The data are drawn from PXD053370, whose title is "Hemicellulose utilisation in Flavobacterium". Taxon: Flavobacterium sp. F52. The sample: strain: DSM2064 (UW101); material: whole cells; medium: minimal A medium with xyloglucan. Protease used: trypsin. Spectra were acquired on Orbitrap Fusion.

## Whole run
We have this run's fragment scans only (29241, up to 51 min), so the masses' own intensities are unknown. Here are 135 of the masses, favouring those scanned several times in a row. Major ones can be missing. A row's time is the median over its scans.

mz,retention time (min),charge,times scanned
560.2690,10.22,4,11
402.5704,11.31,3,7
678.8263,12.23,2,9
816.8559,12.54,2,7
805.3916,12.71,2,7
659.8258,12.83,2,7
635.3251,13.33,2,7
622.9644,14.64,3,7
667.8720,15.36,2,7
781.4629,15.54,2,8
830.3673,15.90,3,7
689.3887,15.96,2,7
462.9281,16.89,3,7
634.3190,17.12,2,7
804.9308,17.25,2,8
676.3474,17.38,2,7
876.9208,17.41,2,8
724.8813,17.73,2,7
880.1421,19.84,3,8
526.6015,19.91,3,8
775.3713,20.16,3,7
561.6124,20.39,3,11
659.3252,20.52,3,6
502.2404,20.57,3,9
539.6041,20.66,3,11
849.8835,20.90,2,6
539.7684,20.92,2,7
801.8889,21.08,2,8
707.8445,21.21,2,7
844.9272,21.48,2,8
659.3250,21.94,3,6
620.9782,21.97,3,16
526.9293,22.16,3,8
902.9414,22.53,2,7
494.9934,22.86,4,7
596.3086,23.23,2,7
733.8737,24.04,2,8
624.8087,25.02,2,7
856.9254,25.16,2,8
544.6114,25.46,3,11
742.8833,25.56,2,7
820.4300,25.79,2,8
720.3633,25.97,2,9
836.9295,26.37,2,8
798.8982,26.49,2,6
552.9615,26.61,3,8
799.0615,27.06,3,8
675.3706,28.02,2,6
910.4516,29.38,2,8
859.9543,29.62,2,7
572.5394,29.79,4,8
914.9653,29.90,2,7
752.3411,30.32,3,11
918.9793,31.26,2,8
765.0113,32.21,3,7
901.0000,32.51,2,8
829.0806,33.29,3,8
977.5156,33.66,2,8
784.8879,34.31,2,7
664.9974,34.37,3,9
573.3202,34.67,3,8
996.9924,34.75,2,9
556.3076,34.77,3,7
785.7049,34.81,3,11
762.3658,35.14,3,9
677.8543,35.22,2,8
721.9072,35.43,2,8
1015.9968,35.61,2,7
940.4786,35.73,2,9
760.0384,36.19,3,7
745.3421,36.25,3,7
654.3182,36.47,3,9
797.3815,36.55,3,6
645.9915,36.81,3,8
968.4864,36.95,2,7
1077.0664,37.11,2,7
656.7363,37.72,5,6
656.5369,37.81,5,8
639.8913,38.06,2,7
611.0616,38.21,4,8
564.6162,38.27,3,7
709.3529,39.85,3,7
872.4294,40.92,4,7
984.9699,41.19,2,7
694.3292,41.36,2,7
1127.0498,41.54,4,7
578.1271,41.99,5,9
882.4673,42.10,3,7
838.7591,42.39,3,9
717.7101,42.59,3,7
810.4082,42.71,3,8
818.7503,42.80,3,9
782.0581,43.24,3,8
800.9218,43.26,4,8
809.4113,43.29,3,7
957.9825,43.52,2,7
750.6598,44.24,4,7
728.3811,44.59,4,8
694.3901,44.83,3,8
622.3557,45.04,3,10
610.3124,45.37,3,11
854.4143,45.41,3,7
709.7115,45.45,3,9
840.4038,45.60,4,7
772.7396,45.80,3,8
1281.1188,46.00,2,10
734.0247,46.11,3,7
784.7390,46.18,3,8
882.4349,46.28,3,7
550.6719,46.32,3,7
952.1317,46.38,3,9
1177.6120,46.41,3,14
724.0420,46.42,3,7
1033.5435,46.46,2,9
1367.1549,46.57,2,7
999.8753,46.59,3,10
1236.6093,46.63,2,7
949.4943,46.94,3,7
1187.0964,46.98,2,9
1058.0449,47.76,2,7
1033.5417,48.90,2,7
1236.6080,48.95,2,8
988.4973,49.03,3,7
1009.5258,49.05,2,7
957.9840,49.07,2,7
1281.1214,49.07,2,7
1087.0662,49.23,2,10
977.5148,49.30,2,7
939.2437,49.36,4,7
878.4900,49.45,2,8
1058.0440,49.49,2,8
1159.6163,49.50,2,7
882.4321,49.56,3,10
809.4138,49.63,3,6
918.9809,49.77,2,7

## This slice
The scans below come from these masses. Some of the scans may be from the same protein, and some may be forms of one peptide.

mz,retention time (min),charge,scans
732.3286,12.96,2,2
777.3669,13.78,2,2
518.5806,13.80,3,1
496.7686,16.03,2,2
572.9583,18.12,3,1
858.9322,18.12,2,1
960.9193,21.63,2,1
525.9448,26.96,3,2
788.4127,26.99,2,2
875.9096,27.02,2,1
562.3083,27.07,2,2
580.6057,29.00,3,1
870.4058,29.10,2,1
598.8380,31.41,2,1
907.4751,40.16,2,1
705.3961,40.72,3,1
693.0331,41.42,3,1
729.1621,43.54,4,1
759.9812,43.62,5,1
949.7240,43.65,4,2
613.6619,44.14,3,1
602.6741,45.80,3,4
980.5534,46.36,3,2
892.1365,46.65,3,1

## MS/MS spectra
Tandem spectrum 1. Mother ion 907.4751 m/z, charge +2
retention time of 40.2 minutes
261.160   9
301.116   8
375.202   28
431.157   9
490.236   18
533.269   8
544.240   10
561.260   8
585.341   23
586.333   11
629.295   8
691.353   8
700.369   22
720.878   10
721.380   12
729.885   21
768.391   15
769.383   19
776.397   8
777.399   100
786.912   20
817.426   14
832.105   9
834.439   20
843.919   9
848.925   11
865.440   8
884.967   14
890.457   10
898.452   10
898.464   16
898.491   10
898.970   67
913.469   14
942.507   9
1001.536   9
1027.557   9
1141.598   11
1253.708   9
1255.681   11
Hits:
- FLNN[Deamidated]ALNLNVDFYKK (prob. 0.75)
- FLN[Deamidated]NALNLNVDFYKK (prob. 0.20)
Matched peaks (best match): 261.160 [b2]; 301.116 [NN[Deamidated]A internal]; 375.202 [b3]; 490.236 [b4]; 533.269 [a5]; 544.240 [b5-NH3]; 561.260 [b5]; 585.341 [y4]; 700.369 [y5]; 768.391 [y13-H2O^2]; 777.399 [y13^2]; 834.439 [b14^2]; 898.464 [precursor-H2O^2]; 898.970 [precursor-NH3^2]; 913.469 [y7]; 1253.708 [y10]

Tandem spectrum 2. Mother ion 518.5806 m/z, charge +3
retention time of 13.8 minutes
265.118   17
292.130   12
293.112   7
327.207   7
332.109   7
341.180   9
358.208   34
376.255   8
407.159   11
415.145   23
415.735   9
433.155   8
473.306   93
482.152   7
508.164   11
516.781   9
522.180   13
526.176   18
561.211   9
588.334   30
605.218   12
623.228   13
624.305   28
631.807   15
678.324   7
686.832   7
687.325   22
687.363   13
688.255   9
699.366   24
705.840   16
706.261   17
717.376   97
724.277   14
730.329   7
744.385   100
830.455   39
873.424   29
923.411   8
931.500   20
Hits:
- YQDDTTIEDPKTK (prob. 0.99)
Matched peaks: 292.130 [b2]; 332.109 [DDT internal]; 341.180 [DPK internal]; 376.255 [y3]; 407.159 [b3]; 415.735 [y7^2]; 433.155 [DDTT internal]; 473.306 [y4]; 516.781 [y9^2]; 522.180 [b4]; 588.334 [y5]; 605.218 [b5-H2O]; 623.228 [b5]; 631.807 [y11^2]; 686.832 [y12-H2O^2]; 687.325 [y12-NH3^2]; 699.366 [y6-H2O]; 706.261 [b6-H2O]; 717.376 [y6]; 724.277 [b6]; 830.455 [y7]; 931.500 [y8]
Probably co-isolated: YEGSIEPNK/2 at m/z 518.75, with 293.112 [b2]; 358.208 [y3]; 687.363 [y6]; 744.385 [y7]; 873.424 [y8]

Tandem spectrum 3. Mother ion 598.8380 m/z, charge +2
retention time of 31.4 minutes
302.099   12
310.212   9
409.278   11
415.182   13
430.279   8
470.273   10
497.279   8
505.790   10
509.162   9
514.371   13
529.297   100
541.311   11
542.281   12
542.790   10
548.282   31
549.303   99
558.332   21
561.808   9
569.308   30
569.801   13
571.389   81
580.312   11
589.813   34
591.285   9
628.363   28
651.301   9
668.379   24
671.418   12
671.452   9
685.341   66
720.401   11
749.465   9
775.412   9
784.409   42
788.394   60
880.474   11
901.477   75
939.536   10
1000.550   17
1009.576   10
Hits:
- VPVLC[Carbamidomethyl]VPVDAK (prob. 0.99)
Matched peaks: 310.212 [PVL internal]; 409.278 [b4]; 529.297 [y5]; 541.311 [a5]; 549.303 [y10^2]; 569.308 [b5]; 628.363 [y6]; 668.379 [b6]; 788.394 [y7]; 901.477 [y8]; 1000.550 [y9]

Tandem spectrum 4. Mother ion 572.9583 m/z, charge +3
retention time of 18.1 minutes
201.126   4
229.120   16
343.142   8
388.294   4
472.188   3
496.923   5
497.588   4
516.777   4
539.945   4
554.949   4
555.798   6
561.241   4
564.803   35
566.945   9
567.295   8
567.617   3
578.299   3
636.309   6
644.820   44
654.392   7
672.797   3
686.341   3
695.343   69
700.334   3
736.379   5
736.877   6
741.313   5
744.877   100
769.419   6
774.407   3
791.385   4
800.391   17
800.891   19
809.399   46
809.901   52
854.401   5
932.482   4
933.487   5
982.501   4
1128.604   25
Hits:
- VEVTC[Carbamidomethyl]PVYDHEIKK (prob. 0.99)
Matched peaks: 229.120 [b2]; 388.294 [y3]; 496.923 [y12^3]; 555.798 [y9-H2O^2]; 564.803 [y9^2]; 636.309 [y10-NH3^2]; 644.820 [y10^2]; 654.392 [y5]; 686.341 [y11-H2O^2]; 695.343 [y11^2]; 744.877 [y12^2]; 769.419 [y6]; 800.391 [y13-H2O^2]; 800.891 [y13-NH3^2]; 809.399 [y13^2]; 809.901 [y13^2 M+1]; 932.482 [y7]; 1128.604 [y9]

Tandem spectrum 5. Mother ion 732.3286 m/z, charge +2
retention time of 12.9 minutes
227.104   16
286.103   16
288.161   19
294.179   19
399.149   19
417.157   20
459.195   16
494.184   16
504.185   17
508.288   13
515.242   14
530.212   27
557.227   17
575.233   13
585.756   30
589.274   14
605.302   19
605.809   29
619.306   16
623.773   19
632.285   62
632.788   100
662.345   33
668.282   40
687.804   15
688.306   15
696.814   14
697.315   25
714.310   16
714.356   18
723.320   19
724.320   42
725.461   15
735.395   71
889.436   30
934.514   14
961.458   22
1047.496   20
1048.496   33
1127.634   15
Hits:
- AESESAFHSSHFK (prob. 0.99)
Matched peaks: 294.179 [y2]; 399.149 [b4-H2O]; 417.157 [b4]; 459.195 [FHSS internal]; 504.185 [b5]; 515.242 [y9-H2O^2]; 557.227 [b6-H2O]; 575.233 [b6]; 585.756 [b11^2]; 605.302 [y5]; 623.773 [y11-NH3^2]; 632.285 [y11^2]; 687.804 [y12-H2O^2]; 688.306 [y12-NH3^2]; 696.814 [y12^2]; 723.320 [precursor-H2O^2]; 889.436 [y7]; 1047.496 [y9]

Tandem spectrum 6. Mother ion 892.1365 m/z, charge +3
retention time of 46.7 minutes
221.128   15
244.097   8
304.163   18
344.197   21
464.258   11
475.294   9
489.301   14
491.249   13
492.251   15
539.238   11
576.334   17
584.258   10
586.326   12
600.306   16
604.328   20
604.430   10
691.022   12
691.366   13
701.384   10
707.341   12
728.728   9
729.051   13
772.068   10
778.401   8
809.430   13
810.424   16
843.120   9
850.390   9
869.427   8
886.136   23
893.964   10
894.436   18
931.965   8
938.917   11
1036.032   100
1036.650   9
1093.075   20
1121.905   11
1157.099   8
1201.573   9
Hits:
- FTIELPLDLTAAQIEEIVMKDER (prob. 0.60)
Matched peaks: 221.128 [a2]; 304.163 [y2]; 344.197 [b3-H2O]; 491.249 [b4]; 576.334 [a5]; 586.326 [b5-H2O]; 604.328 [b5]; 701.384 [b6]; 809.430 [y21^3]; 886.136 [precursor-H2O^3]; 1036.032 [y18^2]; 1157.099 [y20^2]

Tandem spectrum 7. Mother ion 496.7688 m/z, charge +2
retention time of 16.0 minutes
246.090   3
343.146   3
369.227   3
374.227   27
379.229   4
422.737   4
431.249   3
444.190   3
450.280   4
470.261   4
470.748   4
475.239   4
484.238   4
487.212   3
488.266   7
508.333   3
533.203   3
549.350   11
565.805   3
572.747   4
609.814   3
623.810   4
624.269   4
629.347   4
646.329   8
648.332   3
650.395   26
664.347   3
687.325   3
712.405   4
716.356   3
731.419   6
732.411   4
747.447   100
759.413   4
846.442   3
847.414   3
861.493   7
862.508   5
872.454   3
Hits:
- MNPTVFKR (prob. 0.99)
Matched peaks: 246.090 [b2]; 343.146 [b3]; 374.227 [y6^2]; 422.737 [y7-NH3^2]; 431.249 [y7^2]; 444.190 [b4]; 450.280 [y3]; 549.350 [y4]; 650.395 [y5]; 747.447 [y6]; 861.493 [y7]

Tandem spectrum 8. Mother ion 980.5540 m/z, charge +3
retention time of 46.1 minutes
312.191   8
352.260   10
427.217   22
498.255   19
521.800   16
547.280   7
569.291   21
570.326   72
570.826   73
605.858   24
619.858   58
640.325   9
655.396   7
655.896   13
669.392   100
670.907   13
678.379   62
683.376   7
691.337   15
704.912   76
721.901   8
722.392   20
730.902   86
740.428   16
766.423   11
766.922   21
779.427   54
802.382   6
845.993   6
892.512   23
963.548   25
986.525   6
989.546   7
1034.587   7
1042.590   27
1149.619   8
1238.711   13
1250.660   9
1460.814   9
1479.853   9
Hits:
- [Delta:H(2)C(2)]-LLVPIHDLDPVVAAPLTDAALTPYSAIK (prob. 0.80)
Matched peaks: 312.191 [PLT internal]; 352.260 [b3]; 427.217 [PLTD internal]; 498.255 [PLTDA internal]; 521.800 [b9^2]; 569.291 [PLTDAA internal]; 570.326 [b10^2]; 570.826 [b10^2 M+1]; 619.858 [b11^2]; 669.392 [b12^2]; 678.379 [y6]; 691.337 [PIHDLD internal]; 704.912 [b13^2]; 721.901 [y14-H2O^2]; 722.392 [y14-NH3^2]; 730.902 [y14^2]; 740.428 [b14^2]; 766.423 [y15^2]; 779.427 [y7]; 892.512 [y8]; 963.548 [y9]; 1034.587 [y10]; 1042.590 [b9]; 1149.619 [y11]; 1238.711 [b11]; 1250.660 [y12]; 1479.853 [b14]

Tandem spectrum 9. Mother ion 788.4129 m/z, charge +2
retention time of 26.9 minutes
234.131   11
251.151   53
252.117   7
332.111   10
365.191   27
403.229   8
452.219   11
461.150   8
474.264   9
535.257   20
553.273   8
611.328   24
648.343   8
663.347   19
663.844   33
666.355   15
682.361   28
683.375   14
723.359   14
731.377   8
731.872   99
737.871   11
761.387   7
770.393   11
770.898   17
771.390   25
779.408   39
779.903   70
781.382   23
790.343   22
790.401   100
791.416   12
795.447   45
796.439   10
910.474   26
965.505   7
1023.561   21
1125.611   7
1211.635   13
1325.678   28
Hits:
- LHNSTLDLAHALDR (prob. 0.99)
Matched peaks: 251.151 [b2]; 365.191 [b3]; 403.229 [y3]; 452.219 [b4]; 474.264 [y4]; 535.257 [b5-H2O]; 553.273 [b5]; 611.328 [y5]; 648.343 [b6-H2O]; 663.347 [y12^2]; 666.355 [b6]; 682.361 [y6]; 723.359 [y13-NH3^2]; 731.872 [y13^2]; 779.408 [precursor-H2O^2]; 779.903 [precursor-NH3^2]; 781.382 [b7]; 795.447 [y7]; 910.474 [y8]; 965.505 [b9]; 1023.561 [y9]; 1211.635 [y11]; 1325.678 [y12]

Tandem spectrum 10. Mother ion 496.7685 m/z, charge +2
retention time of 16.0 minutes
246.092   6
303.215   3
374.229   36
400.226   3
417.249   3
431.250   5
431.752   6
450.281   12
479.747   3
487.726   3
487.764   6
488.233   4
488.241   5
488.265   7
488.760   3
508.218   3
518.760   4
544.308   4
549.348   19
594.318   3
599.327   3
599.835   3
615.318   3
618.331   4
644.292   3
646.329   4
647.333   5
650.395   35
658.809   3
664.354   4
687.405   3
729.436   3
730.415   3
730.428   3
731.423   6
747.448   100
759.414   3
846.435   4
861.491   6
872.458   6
Same precursor as scan 7 and at about the same time. Recurring here: that scan's b2, y3, y4, y5, y6, y6^2, y7 and y7^2.
Hits:
- MNPTVFKR (prob. 0.99)
Matched peaks: 246.092 [b2]; 303.215 [y2]; 374.229 [y6^2]; 431.250 [y7^2]; 450.281 [y3]; 487.764 [precursor-H2O^2]; 549.348 [y4]; 650.395 [y5]; 729.436 [y6-H2O]; 730.428 [y6-NH3]; 747.448 [y6]; 861.491 [y7]

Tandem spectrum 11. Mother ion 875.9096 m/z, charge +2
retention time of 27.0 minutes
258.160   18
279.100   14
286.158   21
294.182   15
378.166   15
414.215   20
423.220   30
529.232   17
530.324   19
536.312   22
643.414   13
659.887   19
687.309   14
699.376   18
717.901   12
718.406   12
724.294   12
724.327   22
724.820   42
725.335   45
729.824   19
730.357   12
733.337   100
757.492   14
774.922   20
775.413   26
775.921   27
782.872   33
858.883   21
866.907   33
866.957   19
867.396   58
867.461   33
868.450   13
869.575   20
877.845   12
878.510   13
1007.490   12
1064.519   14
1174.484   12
Hits:
- WVQDGTGGNHYIEFK (prob. 0.99)
Matched peaks: 258.160 [a2]; 286.158 [b2]; 294.182 [y2]; 414.215 [b3]; 423.220 [y3]; 529.232 [b4]; 536.312 [y4]; 687.309 [b6]; 699.376 [y5]; 724.327 [y13-H2O^2]; 724.820 [y13-NH3^2]; 733.337 [y13^2]; 782.872 [y14^2]; 866.907 [precursor-H2O^2]; 867.396 [precursor-NH3^2]; 1007.490 [y8]; 1064.519 [y9]

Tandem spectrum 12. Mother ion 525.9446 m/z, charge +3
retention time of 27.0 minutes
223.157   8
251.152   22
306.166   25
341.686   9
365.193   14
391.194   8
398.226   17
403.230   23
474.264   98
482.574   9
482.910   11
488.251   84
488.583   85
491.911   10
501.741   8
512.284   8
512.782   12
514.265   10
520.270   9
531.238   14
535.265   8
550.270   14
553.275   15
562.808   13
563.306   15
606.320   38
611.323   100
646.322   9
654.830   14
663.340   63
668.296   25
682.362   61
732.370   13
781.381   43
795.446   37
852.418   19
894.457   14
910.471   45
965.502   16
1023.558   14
The same neutral mass as scan 9, in a different charge state and at about the same time. Recurring here: that scan's y3, y4, y5, y6, y7, y8, y9 and y12^2.
Hits:
- LHNSTLDLAHALDR (prob. 0.99)
Matched peaks: 223.157 [a2]; 251.152 [b2]; 306.166 [y5^2]; 341.686 [y6^2]; 365.193 [b3]; 391.194 [b7^2]; 398.226 [y7^2]; 403.230 [y3]; 474.264 [y4]; 488.251 [y13^3]; 488.583 [y13^3 M+1]; 512.284 [y9^2]; 520.270 [precursor-NH3^3]; 535.265 [b5-H2O]; 553.275 [b5]; 562.808 [y10^2]; 563.306 [y10^2 M+1]; 606.320 [y11^2]; 611.323 [y5]; 654.830 [y12-NH3^2]; 663.340 [y12^2]; 682.362 [y6]; 781.381 [b7]; 795.446 [y7]; 894.457 [b8]; 910.471 [y8]; 965.502 [b9]; 1023.558 [y9]

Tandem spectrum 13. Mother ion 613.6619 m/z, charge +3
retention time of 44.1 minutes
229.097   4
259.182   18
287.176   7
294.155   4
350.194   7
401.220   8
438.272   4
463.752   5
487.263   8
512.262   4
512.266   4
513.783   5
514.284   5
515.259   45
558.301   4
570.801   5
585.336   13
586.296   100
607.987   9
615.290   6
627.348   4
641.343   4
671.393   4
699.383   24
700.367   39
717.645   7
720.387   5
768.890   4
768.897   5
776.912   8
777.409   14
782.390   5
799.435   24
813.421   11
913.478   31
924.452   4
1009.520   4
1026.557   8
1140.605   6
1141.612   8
Hits:
- [Delta:H(2)C(2)]-FLNNALNLNVDFYKK (prob. 0.90)
Matched peaks: 259.182 [a2]; 287.176 [b2]; 401.220 [b3]; 438.272 [y3]; 487.263 [a4]; 513.783 [y8^2]; 514.284 [y8^2 M+1]; 515.259 [b4]; 558.301 [a5]; 570.801 [y9^2]; 585.336 [y4]; 586.296 [b5]; 607.987 [precursor-NH3^3]; 627.348 [y10^2]; 699.383 [b6]; 700.367 [y5]; 776.912 [y13^2]; 777.409 [y13^2 M+1]; 799.435 [y6]; 813.421 [b7]; 913.478 [y7]; 1009.520 [y8-NH3]; 1026.557 [y8]; 1140.605 [y9]

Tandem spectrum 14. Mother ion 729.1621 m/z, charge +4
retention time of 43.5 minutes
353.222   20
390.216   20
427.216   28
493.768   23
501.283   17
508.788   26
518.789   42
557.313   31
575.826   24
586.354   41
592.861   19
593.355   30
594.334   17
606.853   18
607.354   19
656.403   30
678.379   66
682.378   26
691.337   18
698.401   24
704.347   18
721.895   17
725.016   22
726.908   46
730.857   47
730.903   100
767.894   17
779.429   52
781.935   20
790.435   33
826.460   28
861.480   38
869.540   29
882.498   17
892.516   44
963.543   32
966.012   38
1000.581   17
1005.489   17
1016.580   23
Hits:
- LLVPIHDLDPVVAAPLTDAALTPYSAIK (prob. 0.90)
Matched peaks: 390.216 [y7^2]; 427.216 [PLTD internal]; 508.788 [b9^2]; 557.313 [b10^2]; 606.853 [b11^2]; 607.354 [b11^2 M+1]; 678.379 [y6]; 682.378 [y13^2]; 691.337 [PIHDLD internal]; 721.895 [y14-H2O^2]; 730.903 [y14^2]; 779.429 [y7]; 892.516 [y8]; 963.543 [y9]; 1016.580 [b9]

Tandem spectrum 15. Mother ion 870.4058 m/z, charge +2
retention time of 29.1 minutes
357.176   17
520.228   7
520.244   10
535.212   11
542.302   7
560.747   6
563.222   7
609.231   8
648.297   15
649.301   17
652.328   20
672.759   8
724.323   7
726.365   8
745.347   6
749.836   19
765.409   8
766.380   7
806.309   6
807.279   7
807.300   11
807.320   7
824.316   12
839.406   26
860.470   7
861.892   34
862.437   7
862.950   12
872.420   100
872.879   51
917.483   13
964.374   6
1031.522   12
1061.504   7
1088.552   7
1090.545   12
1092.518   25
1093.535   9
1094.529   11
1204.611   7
Hits:
- IQDYQPDDLPWHGR (prob. 0.99)
Matched peaks: 357.176 [b3]; 520.244 [b4]; 535.212 [QDYQ internal]; 648.297 [b5]; 652.328 [y5]; 724.323 [PDDLPW internal]; 745.347 [b6]; 749.836 [y12^2]; 765.409 [y6]; 861.892 [precursor-NH3^2]; 862.437 [y7-H2O]; 1092.518 [y9]

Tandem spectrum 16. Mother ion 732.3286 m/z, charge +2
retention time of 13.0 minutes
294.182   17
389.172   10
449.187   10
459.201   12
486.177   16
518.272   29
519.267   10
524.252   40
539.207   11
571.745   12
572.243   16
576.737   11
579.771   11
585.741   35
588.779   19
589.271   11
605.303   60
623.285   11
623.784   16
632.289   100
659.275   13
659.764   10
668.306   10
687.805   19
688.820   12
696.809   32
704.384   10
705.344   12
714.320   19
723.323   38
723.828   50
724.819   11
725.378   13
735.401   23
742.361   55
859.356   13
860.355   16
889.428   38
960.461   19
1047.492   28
Same precursor as scan 5 and at about the same time. The peaks in common include scan 5's b11^2, y2, y5, y7, y9, y11^2 and y12^2.
Hits:
- AESESAFHSSHFK (prob. 0.99)
Matched peaks: 294.182 [y2]; 449.187 [HSSH internal]; 486.177 [b5-H2O]; 518.272 [y4]; 524.252 [y9^2]; 576.737 [b11-H2O^2]; 579.771 [y10-H2O^2]; 585.741 [b11^2]; 588.779 [y10^2]; 605.303 [y5]; 623.285 [y11-H2O^2]; 623.784 [y11-NH3^2]; 632.289 [y11^2]; 659.275 [b12^2]; 687.805 [y12-H2O^2]; 696.809 [y12^2]; 723.323 [precursor-H2O^2]; 723.828 [precursor-H2O^2 M+1]; 742.361 [y6]; 859.356 [b8]; 889.428 [y7]; 960.461 [y8]; 1047.492 [y9]

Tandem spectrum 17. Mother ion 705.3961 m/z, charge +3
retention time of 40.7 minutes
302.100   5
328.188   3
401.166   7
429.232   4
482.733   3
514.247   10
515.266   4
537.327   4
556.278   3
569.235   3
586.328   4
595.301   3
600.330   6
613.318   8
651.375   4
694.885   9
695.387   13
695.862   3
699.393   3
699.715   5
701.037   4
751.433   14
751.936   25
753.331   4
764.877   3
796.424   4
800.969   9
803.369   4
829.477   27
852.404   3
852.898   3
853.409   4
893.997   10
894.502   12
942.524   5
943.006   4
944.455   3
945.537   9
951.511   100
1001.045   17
Hits:
- LVDEGVISLDKPLQSYLPK (prob. 0.99)
Matched peaks: 302.100 [DEG internal]; 328.188 [b3]; 401.166 [VDEG internal]; 429.232 [ISLD internal]; 514.247 [b5]; 595.301 [b6-H2O]; 613.318 [b6]; 651.375 [y11^2]; 694.885 [y12^2]; 695.387 [y12^2 M+1]; 699.393 [precursor-H2O^3]; 699.715 [precursor-NH3^3]; 751.433 [y13^2]; 751.936 [y13^2 M+1]; 800.969 [y14^2]; 829.477 [y15^2]; 893.997 [y16^2]; 894.502 [y16^2 M+1]; 943.006 [y17-NH3^2]; 945.537 [y8]; 951.511 [y17^2]; 1001.045 [y18^2]

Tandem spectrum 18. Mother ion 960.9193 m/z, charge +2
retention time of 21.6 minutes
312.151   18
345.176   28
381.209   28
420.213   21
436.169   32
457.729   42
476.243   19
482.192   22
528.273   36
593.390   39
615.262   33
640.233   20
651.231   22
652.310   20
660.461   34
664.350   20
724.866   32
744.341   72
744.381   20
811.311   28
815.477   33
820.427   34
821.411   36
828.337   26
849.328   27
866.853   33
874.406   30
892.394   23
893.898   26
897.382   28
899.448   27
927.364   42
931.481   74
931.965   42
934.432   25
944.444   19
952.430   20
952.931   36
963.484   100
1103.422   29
Hits:
- HENTC[Carbamidomethyl]SVASDPNIDFSK (prob. 0.90)
Matched peaks: 381.209 [y3]; 482.192 [b4]; 811.311 [b7-NH3]; 820.427 [y7]; 828.337 [b7]; 892.394 [y16^2]

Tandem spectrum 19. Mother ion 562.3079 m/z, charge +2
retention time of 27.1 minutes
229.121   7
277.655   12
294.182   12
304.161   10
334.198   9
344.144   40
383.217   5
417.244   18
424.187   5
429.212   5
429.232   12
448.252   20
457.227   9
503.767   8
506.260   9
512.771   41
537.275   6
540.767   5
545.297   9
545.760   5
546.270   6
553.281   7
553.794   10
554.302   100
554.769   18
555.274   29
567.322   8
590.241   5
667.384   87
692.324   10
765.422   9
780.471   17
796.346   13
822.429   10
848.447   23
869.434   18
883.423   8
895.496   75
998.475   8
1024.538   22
Hits:
- VEDILHLER (prob. 0.99)
Matched peaks: 277.655 [y4^2]; 304.161 [y2]; 334.198 [y5^2]; 344.144 [b3]; 417.244 [y3]; 429.232 [a4]; 448.252 [y7^2]; 457.227 [b4]; 503.767 [y8-H2O^2]; 512.771 [y8^2]; 537.275 [y4-NH3]; 553.794 [precursor-NH3^2]; 554.302 [y4]; 667.384 [y5]; 780.471 [y6]; 895.496 [y7]; 1024.538 [y8]

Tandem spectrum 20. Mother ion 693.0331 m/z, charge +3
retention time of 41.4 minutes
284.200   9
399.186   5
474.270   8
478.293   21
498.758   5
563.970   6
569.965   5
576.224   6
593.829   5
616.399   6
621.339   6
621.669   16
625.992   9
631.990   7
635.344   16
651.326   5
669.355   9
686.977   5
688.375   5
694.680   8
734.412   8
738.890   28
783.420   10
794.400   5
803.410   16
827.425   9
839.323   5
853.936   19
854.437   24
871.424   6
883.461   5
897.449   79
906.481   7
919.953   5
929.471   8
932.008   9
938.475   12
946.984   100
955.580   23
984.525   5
Hits:
- AIVSTEFENMPIEDILKK (prob. 0.90)
Matched peaks: 478.293 [y8^2]; 616.399 [y5]; 669.355 [y17^3]; 738.890 [y12^2]; 794.400 [y13-H2O^2]; 803.410 [y13^2]; 853.936 [y14^2]; 854.437 [y14^2 M+1]; 897.449 [y15^2]; 938.475 [y16-NH3^2]; 946.984 [y16^2]; 955.580 [y8]

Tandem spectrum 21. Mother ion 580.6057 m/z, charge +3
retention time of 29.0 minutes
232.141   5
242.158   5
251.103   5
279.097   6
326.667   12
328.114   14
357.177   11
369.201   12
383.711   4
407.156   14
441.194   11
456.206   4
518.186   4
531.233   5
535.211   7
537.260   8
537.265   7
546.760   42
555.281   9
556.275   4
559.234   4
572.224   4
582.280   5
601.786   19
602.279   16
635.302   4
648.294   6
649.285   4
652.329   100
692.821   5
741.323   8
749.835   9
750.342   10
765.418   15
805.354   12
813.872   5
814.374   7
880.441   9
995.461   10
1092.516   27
The same neutral mass as scan 15, in a different charge state and at about the same time. Shared peaks include that scan's b3, b5, y5, y6, y9 and y12^2.
Hits:
- IQDYQPDDLPWHGR (prob. 0.99)
Matched peaks: 232.141 [y2]; 251.103 [DY-CO internal]; 279.097 [DY internal]; 326.667 [y5^2]; 328.114 [PDD internal]; 357.177 [b3]; 369.201 [y3]; 407.156 [QDY internal]; 441.194 [PDDL internal]; 535.211 [QDYQ internal]; 537.265 [y4-H2O]; 546.760 [y9^2]; 555.281 [y4]; 601.786 [y10-H2O^2]; 602.279 [y10-NH3^2]; 635.302 [y5-NH3]; 648.294 [b5]; 652.329 [y5]; 741.323 [y12-NH3^2]; 749.835 [y12^2]; 750.342 [y12^2 M+1]; 765.418 [y6]; 805.354 [y13-NH3^2]; 813.872 [y13^2]; 814.374 [y13^2 M+1]; 880.441 [y7]; 995.461 [y8]; 1092.516 [y9]

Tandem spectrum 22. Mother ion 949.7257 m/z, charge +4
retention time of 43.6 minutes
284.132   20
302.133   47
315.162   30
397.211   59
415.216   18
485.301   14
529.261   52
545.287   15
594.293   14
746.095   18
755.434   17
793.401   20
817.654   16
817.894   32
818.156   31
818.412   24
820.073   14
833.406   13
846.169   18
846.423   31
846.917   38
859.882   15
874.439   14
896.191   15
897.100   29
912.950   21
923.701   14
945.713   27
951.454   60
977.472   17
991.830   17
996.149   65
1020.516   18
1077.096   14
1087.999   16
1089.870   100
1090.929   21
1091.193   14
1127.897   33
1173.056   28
Hits:
- DVSINPLAGSGVLDLIGYNYAHQTFEHHLENFPK (prob. 0.60)
Matched peaks: 302.133 [b3]; 397.211 [b4-H2O]; 415.216 [b4]; 529.261 [b5]; 793.401 [b8-NH3]; 820.073 [y20^3]; 874.439 [y31^4]; 896.191 [y32^4]; 996.149 [y26^3]; 1087.999 [y17^2]; 1089.870 [y29^3]; 1127.897 [y30^3]; 1173.056 [y19^2]

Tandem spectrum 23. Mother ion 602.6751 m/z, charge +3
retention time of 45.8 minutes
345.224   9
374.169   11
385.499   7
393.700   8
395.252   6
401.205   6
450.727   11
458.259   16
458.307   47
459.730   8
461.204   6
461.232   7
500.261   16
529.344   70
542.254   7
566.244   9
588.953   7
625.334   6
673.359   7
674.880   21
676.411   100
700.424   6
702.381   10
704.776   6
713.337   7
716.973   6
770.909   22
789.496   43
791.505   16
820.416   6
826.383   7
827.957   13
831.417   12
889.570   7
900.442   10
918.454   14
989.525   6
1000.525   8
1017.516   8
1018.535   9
Hits:
- SKEIPFESVLFALGIR (prob. 0.99)
Matched peaks: 345.224 [y3]; 374.169 [PFE internal]; 395.252 [y7^2]; 450.727 [b8-H2O^2]; 458.259 [b4]; 458.307 [y4]; 459.730 [b8^2]; 461.204 [PFES internal]; 500.261 [b9-H2O^2]; 529.344 [y5]; 674.880 [y12^2]; 676.411 [y6]; 702.381 [b6]; 789.496 [y7]; 831.417 [b7]; 900.442 [b8-H2O]; 918.454 [b8]; 989.525 [a9]; 1017.516 [b9]

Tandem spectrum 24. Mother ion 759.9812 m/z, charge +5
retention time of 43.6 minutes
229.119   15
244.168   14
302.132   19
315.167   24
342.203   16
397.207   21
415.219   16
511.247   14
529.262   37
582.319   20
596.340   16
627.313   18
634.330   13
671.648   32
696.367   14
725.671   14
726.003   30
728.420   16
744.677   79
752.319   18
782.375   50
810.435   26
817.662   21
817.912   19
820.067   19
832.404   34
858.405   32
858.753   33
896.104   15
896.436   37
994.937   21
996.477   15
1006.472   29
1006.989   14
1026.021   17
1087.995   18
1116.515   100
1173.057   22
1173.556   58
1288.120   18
Hits:
- DVSINPLAGSGVLDLIGYNYAHQTFEHHLENFPK (prob. 0.90)
Matched peaks: 229.119 [LD internal]; 244.168 [y2]; 302.132 [b3]; 315.167 [SIN internal]; 342.203 [LDL internal]; 397.207 [b4-H2O]; 415.219 [b4]; 511.247 [b5-H2O]; 529.262 [b5]; 725.671 [y17^3]; 726.003 [y17^3 M+1]; 744.677 [y18^3]; 782.375 [y19^3]; 810.435 [b8]; 820.067 [y20^3]; 832.404 [y13^2]; 858.405 [y21^3]; 896.104 [y22^3]; 896.436 [y22^3 M+1]; 1006.472 [y16^2]; 1087.995 [y17^2]; 1116.515 [y18^2]; 1173.057 [y19^2]; 1173.556 [y19^2 M+1]

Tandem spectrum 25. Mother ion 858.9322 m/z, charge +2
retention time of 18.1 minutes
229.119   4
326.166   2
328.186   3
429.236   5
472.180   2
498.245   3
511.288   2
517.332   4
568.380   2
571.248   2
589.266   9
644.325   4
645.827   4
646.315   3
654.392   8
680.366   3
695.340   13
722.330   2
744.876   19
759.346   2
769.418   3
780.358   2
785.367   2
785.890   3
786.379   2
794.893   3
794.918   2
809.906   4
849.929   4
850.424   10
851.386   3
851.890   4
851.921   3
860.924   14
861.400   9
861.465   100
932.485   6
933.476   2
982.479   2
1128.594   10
The same neutral mass as scan 4, at another charge and at about the same time. Recurring here: that scan's b2, y5, y6, y7, y9, y11^2 and y12^2.
Hits:
- VEVTC[Carbamidomethyl]PVYDHEIKK (prob. 0.99)
Matched peaks: 229.119 [b2]; 328.186 [b3]; 429.236 [b4]; 517.332 [y4]; 571.248 [b5-H2O]; 589.266 [b5]; 654.392 [y5]; 695.340 [y11^2]; 744.876 [y12^2]; 769.418 [y6]; 785.890 [b13^2]; 849.929 [precursor-H2O^2]; 850.424 [precursor-NH3^2]; 932.485 [y7]; 1128.594 [y9]

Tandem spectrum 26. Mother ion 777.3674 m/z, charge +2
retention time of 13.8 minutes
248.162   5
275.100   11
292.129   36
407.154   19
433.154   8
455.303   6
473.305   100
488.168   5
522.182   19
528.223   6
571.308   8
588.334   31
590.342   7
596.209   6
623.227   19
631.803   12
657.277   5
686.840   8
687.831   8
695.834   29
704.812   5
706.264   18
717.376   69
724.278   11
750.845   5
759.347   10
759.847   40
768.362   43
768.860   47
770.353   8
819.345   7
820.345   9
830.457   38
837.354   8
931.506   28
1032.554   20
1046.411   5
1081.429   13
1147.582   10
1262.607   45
Same neutral mass as scan 2, at another charge and at about the same time. Recurring here: that scan's b5, b6, y4, y5, y6, y7, y8 and y11^2.
Hits:
- YQDDTTIEDPKTK (prob. 0.99)
Matched peaks: 248.162 [y2]; 275.100 [b2-NH3]; 292.129 [b2]; 407.154 [b3]; 433.154 [DDTT internal]; 455.303 [y4-H2O]; 473.305 [y4]; 522.182 [b4]; 571.308 [y5-NH3]; 588.334 [y5]; 623.227 [b5]; 631.803 [y11^2]; 686.840 [y12-H2O^2]; 695.834 [y12^2]; 706.264 [b6-H2O]; 717.376 [y6]; 724.278 [b6]; 768.362 [precursor-H2O^2]; 768.860 [precursor-NH3^2]; 819.345 [b7-H2O]; 820.345 [b7-NH3]; 830.457 [y7]; 837.354 [b7]; 931.506 [y8]; 1032.554 [y9]; 1081.429 [b9]; 1147.582 [y10]; 1262.607 [y11]

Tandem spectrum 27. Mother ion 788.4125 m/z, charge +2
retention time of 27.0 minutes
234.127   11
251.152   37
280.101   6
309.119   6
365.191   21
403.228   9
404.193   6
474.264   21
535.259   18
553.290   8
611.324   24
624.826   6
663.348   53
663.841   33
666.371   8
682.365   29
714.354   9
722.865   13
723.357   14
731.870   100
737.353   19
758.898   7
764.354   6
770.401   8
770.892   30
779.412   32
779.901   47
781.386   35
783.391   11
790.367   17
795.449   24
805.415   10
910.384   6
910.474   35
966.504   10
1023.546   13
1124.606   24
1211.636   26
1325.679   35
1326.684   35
The same precursor as scan 9 and at about the same time. The peaks in common include that scan's y6, y7, y8, y9, y11, y12, y12^2 and y13^2.
Hits:
- LHNSTLDLAHALDR (prob. 0.99)
Matched peaks: 251.152 [b2]; 365.191 [b3]; 403.228 [y3]; 474.264 [y4]; 535.259 [b5-H2O]; 611.324 [y5]; 663.348 [y12^2]; 682.365 [y6]; 722.865 [y13-H2O^2]; 723.357 [y13-NH3^2]; 731.870 [y13^2]; 764.354 [b7-NH3]; 779.412 [precursor-H2O^2]; 779.901 [precursor-NH3^2]; 781.386 [b7]; 795.449 [y7]; 910.474 [y8]; 1023.546 [y9]; 1124.606 [y10]; 1211.636 [y11]; 1325.679 [y12]; 1326.684 [y12 M+1]

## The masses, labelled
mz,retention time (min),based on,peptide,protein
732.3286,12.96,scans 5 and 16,AESESAFHSSHFK,-
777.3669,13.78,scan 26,YQDDTTIEDPKTK,-
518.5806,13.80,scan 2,YQDDTTIEDPKTK,-
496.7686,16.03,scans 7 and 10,MNPTVFKR,-
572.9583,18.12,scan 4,VEVTC[Carbamidomethyl]PVYDHEIKK,-
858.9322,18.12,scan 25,VEVTC[Carbamidomethyl]PVYDHEIKK,-
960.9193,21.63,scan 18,HENTC[Carbamidomethyl]SVASDPNIDFSK,-
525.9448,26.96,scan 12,LHNSTLDLAHALDR,-
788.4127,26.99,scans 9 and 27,LHNSTLDLAHALDR,-
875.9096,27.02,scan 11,WVQDGTGGNHYIEFK,-
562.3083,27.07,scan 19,VEDILHLER,ligA
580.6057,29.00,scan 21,IQDYQPDDLPWHGR,-
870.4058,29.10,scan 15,IQDYQPDDLPWHGR,-
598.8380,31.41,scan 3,VPVLC[Carbamidomethyl]VPVDAK,-
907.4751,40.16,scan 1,FLNN[Deamidated]ALNLNVDFYKK (site uncertain),-
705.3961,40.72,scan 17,LVDEGVISLDKPLQSYLPK,-
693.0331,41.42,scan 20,AIVSTEFENMPIEDILKK,-
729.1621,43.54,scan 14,LLVPIHDLDPVVAAPLTDAALTPYSAIK,-
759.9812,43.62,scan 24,DVSINPLAGSGVLDLIGYNYAHQTFEHHLENFPK,-
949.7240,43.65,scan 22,DVSINPLAGSGVLDLIGYNYAHQTFEHHLENFPK (uncertain),-
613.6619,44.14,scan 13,[Delta:H(2)C(2)]-FLNNALNLNVDFYKK,-
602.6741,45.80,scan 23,SKEIPFESVLFALGIR,ligA
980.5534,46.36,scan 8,[Delta:H(2)C(2)]-LLVPIHDLDPVVAAPLTDAALTPYSAIK (uncertain),-
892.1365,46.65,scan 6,FTIELPLDLTAAQIEEIVMKDER (uncertain),-

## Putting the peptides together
- Scans 19 and 23: 2 peptides of DNA ligase (ligA, A0AAC9D6B7, Flavobacterium anhuiense). These scans cover residues 474-482 and 498-513 of its 667 residues.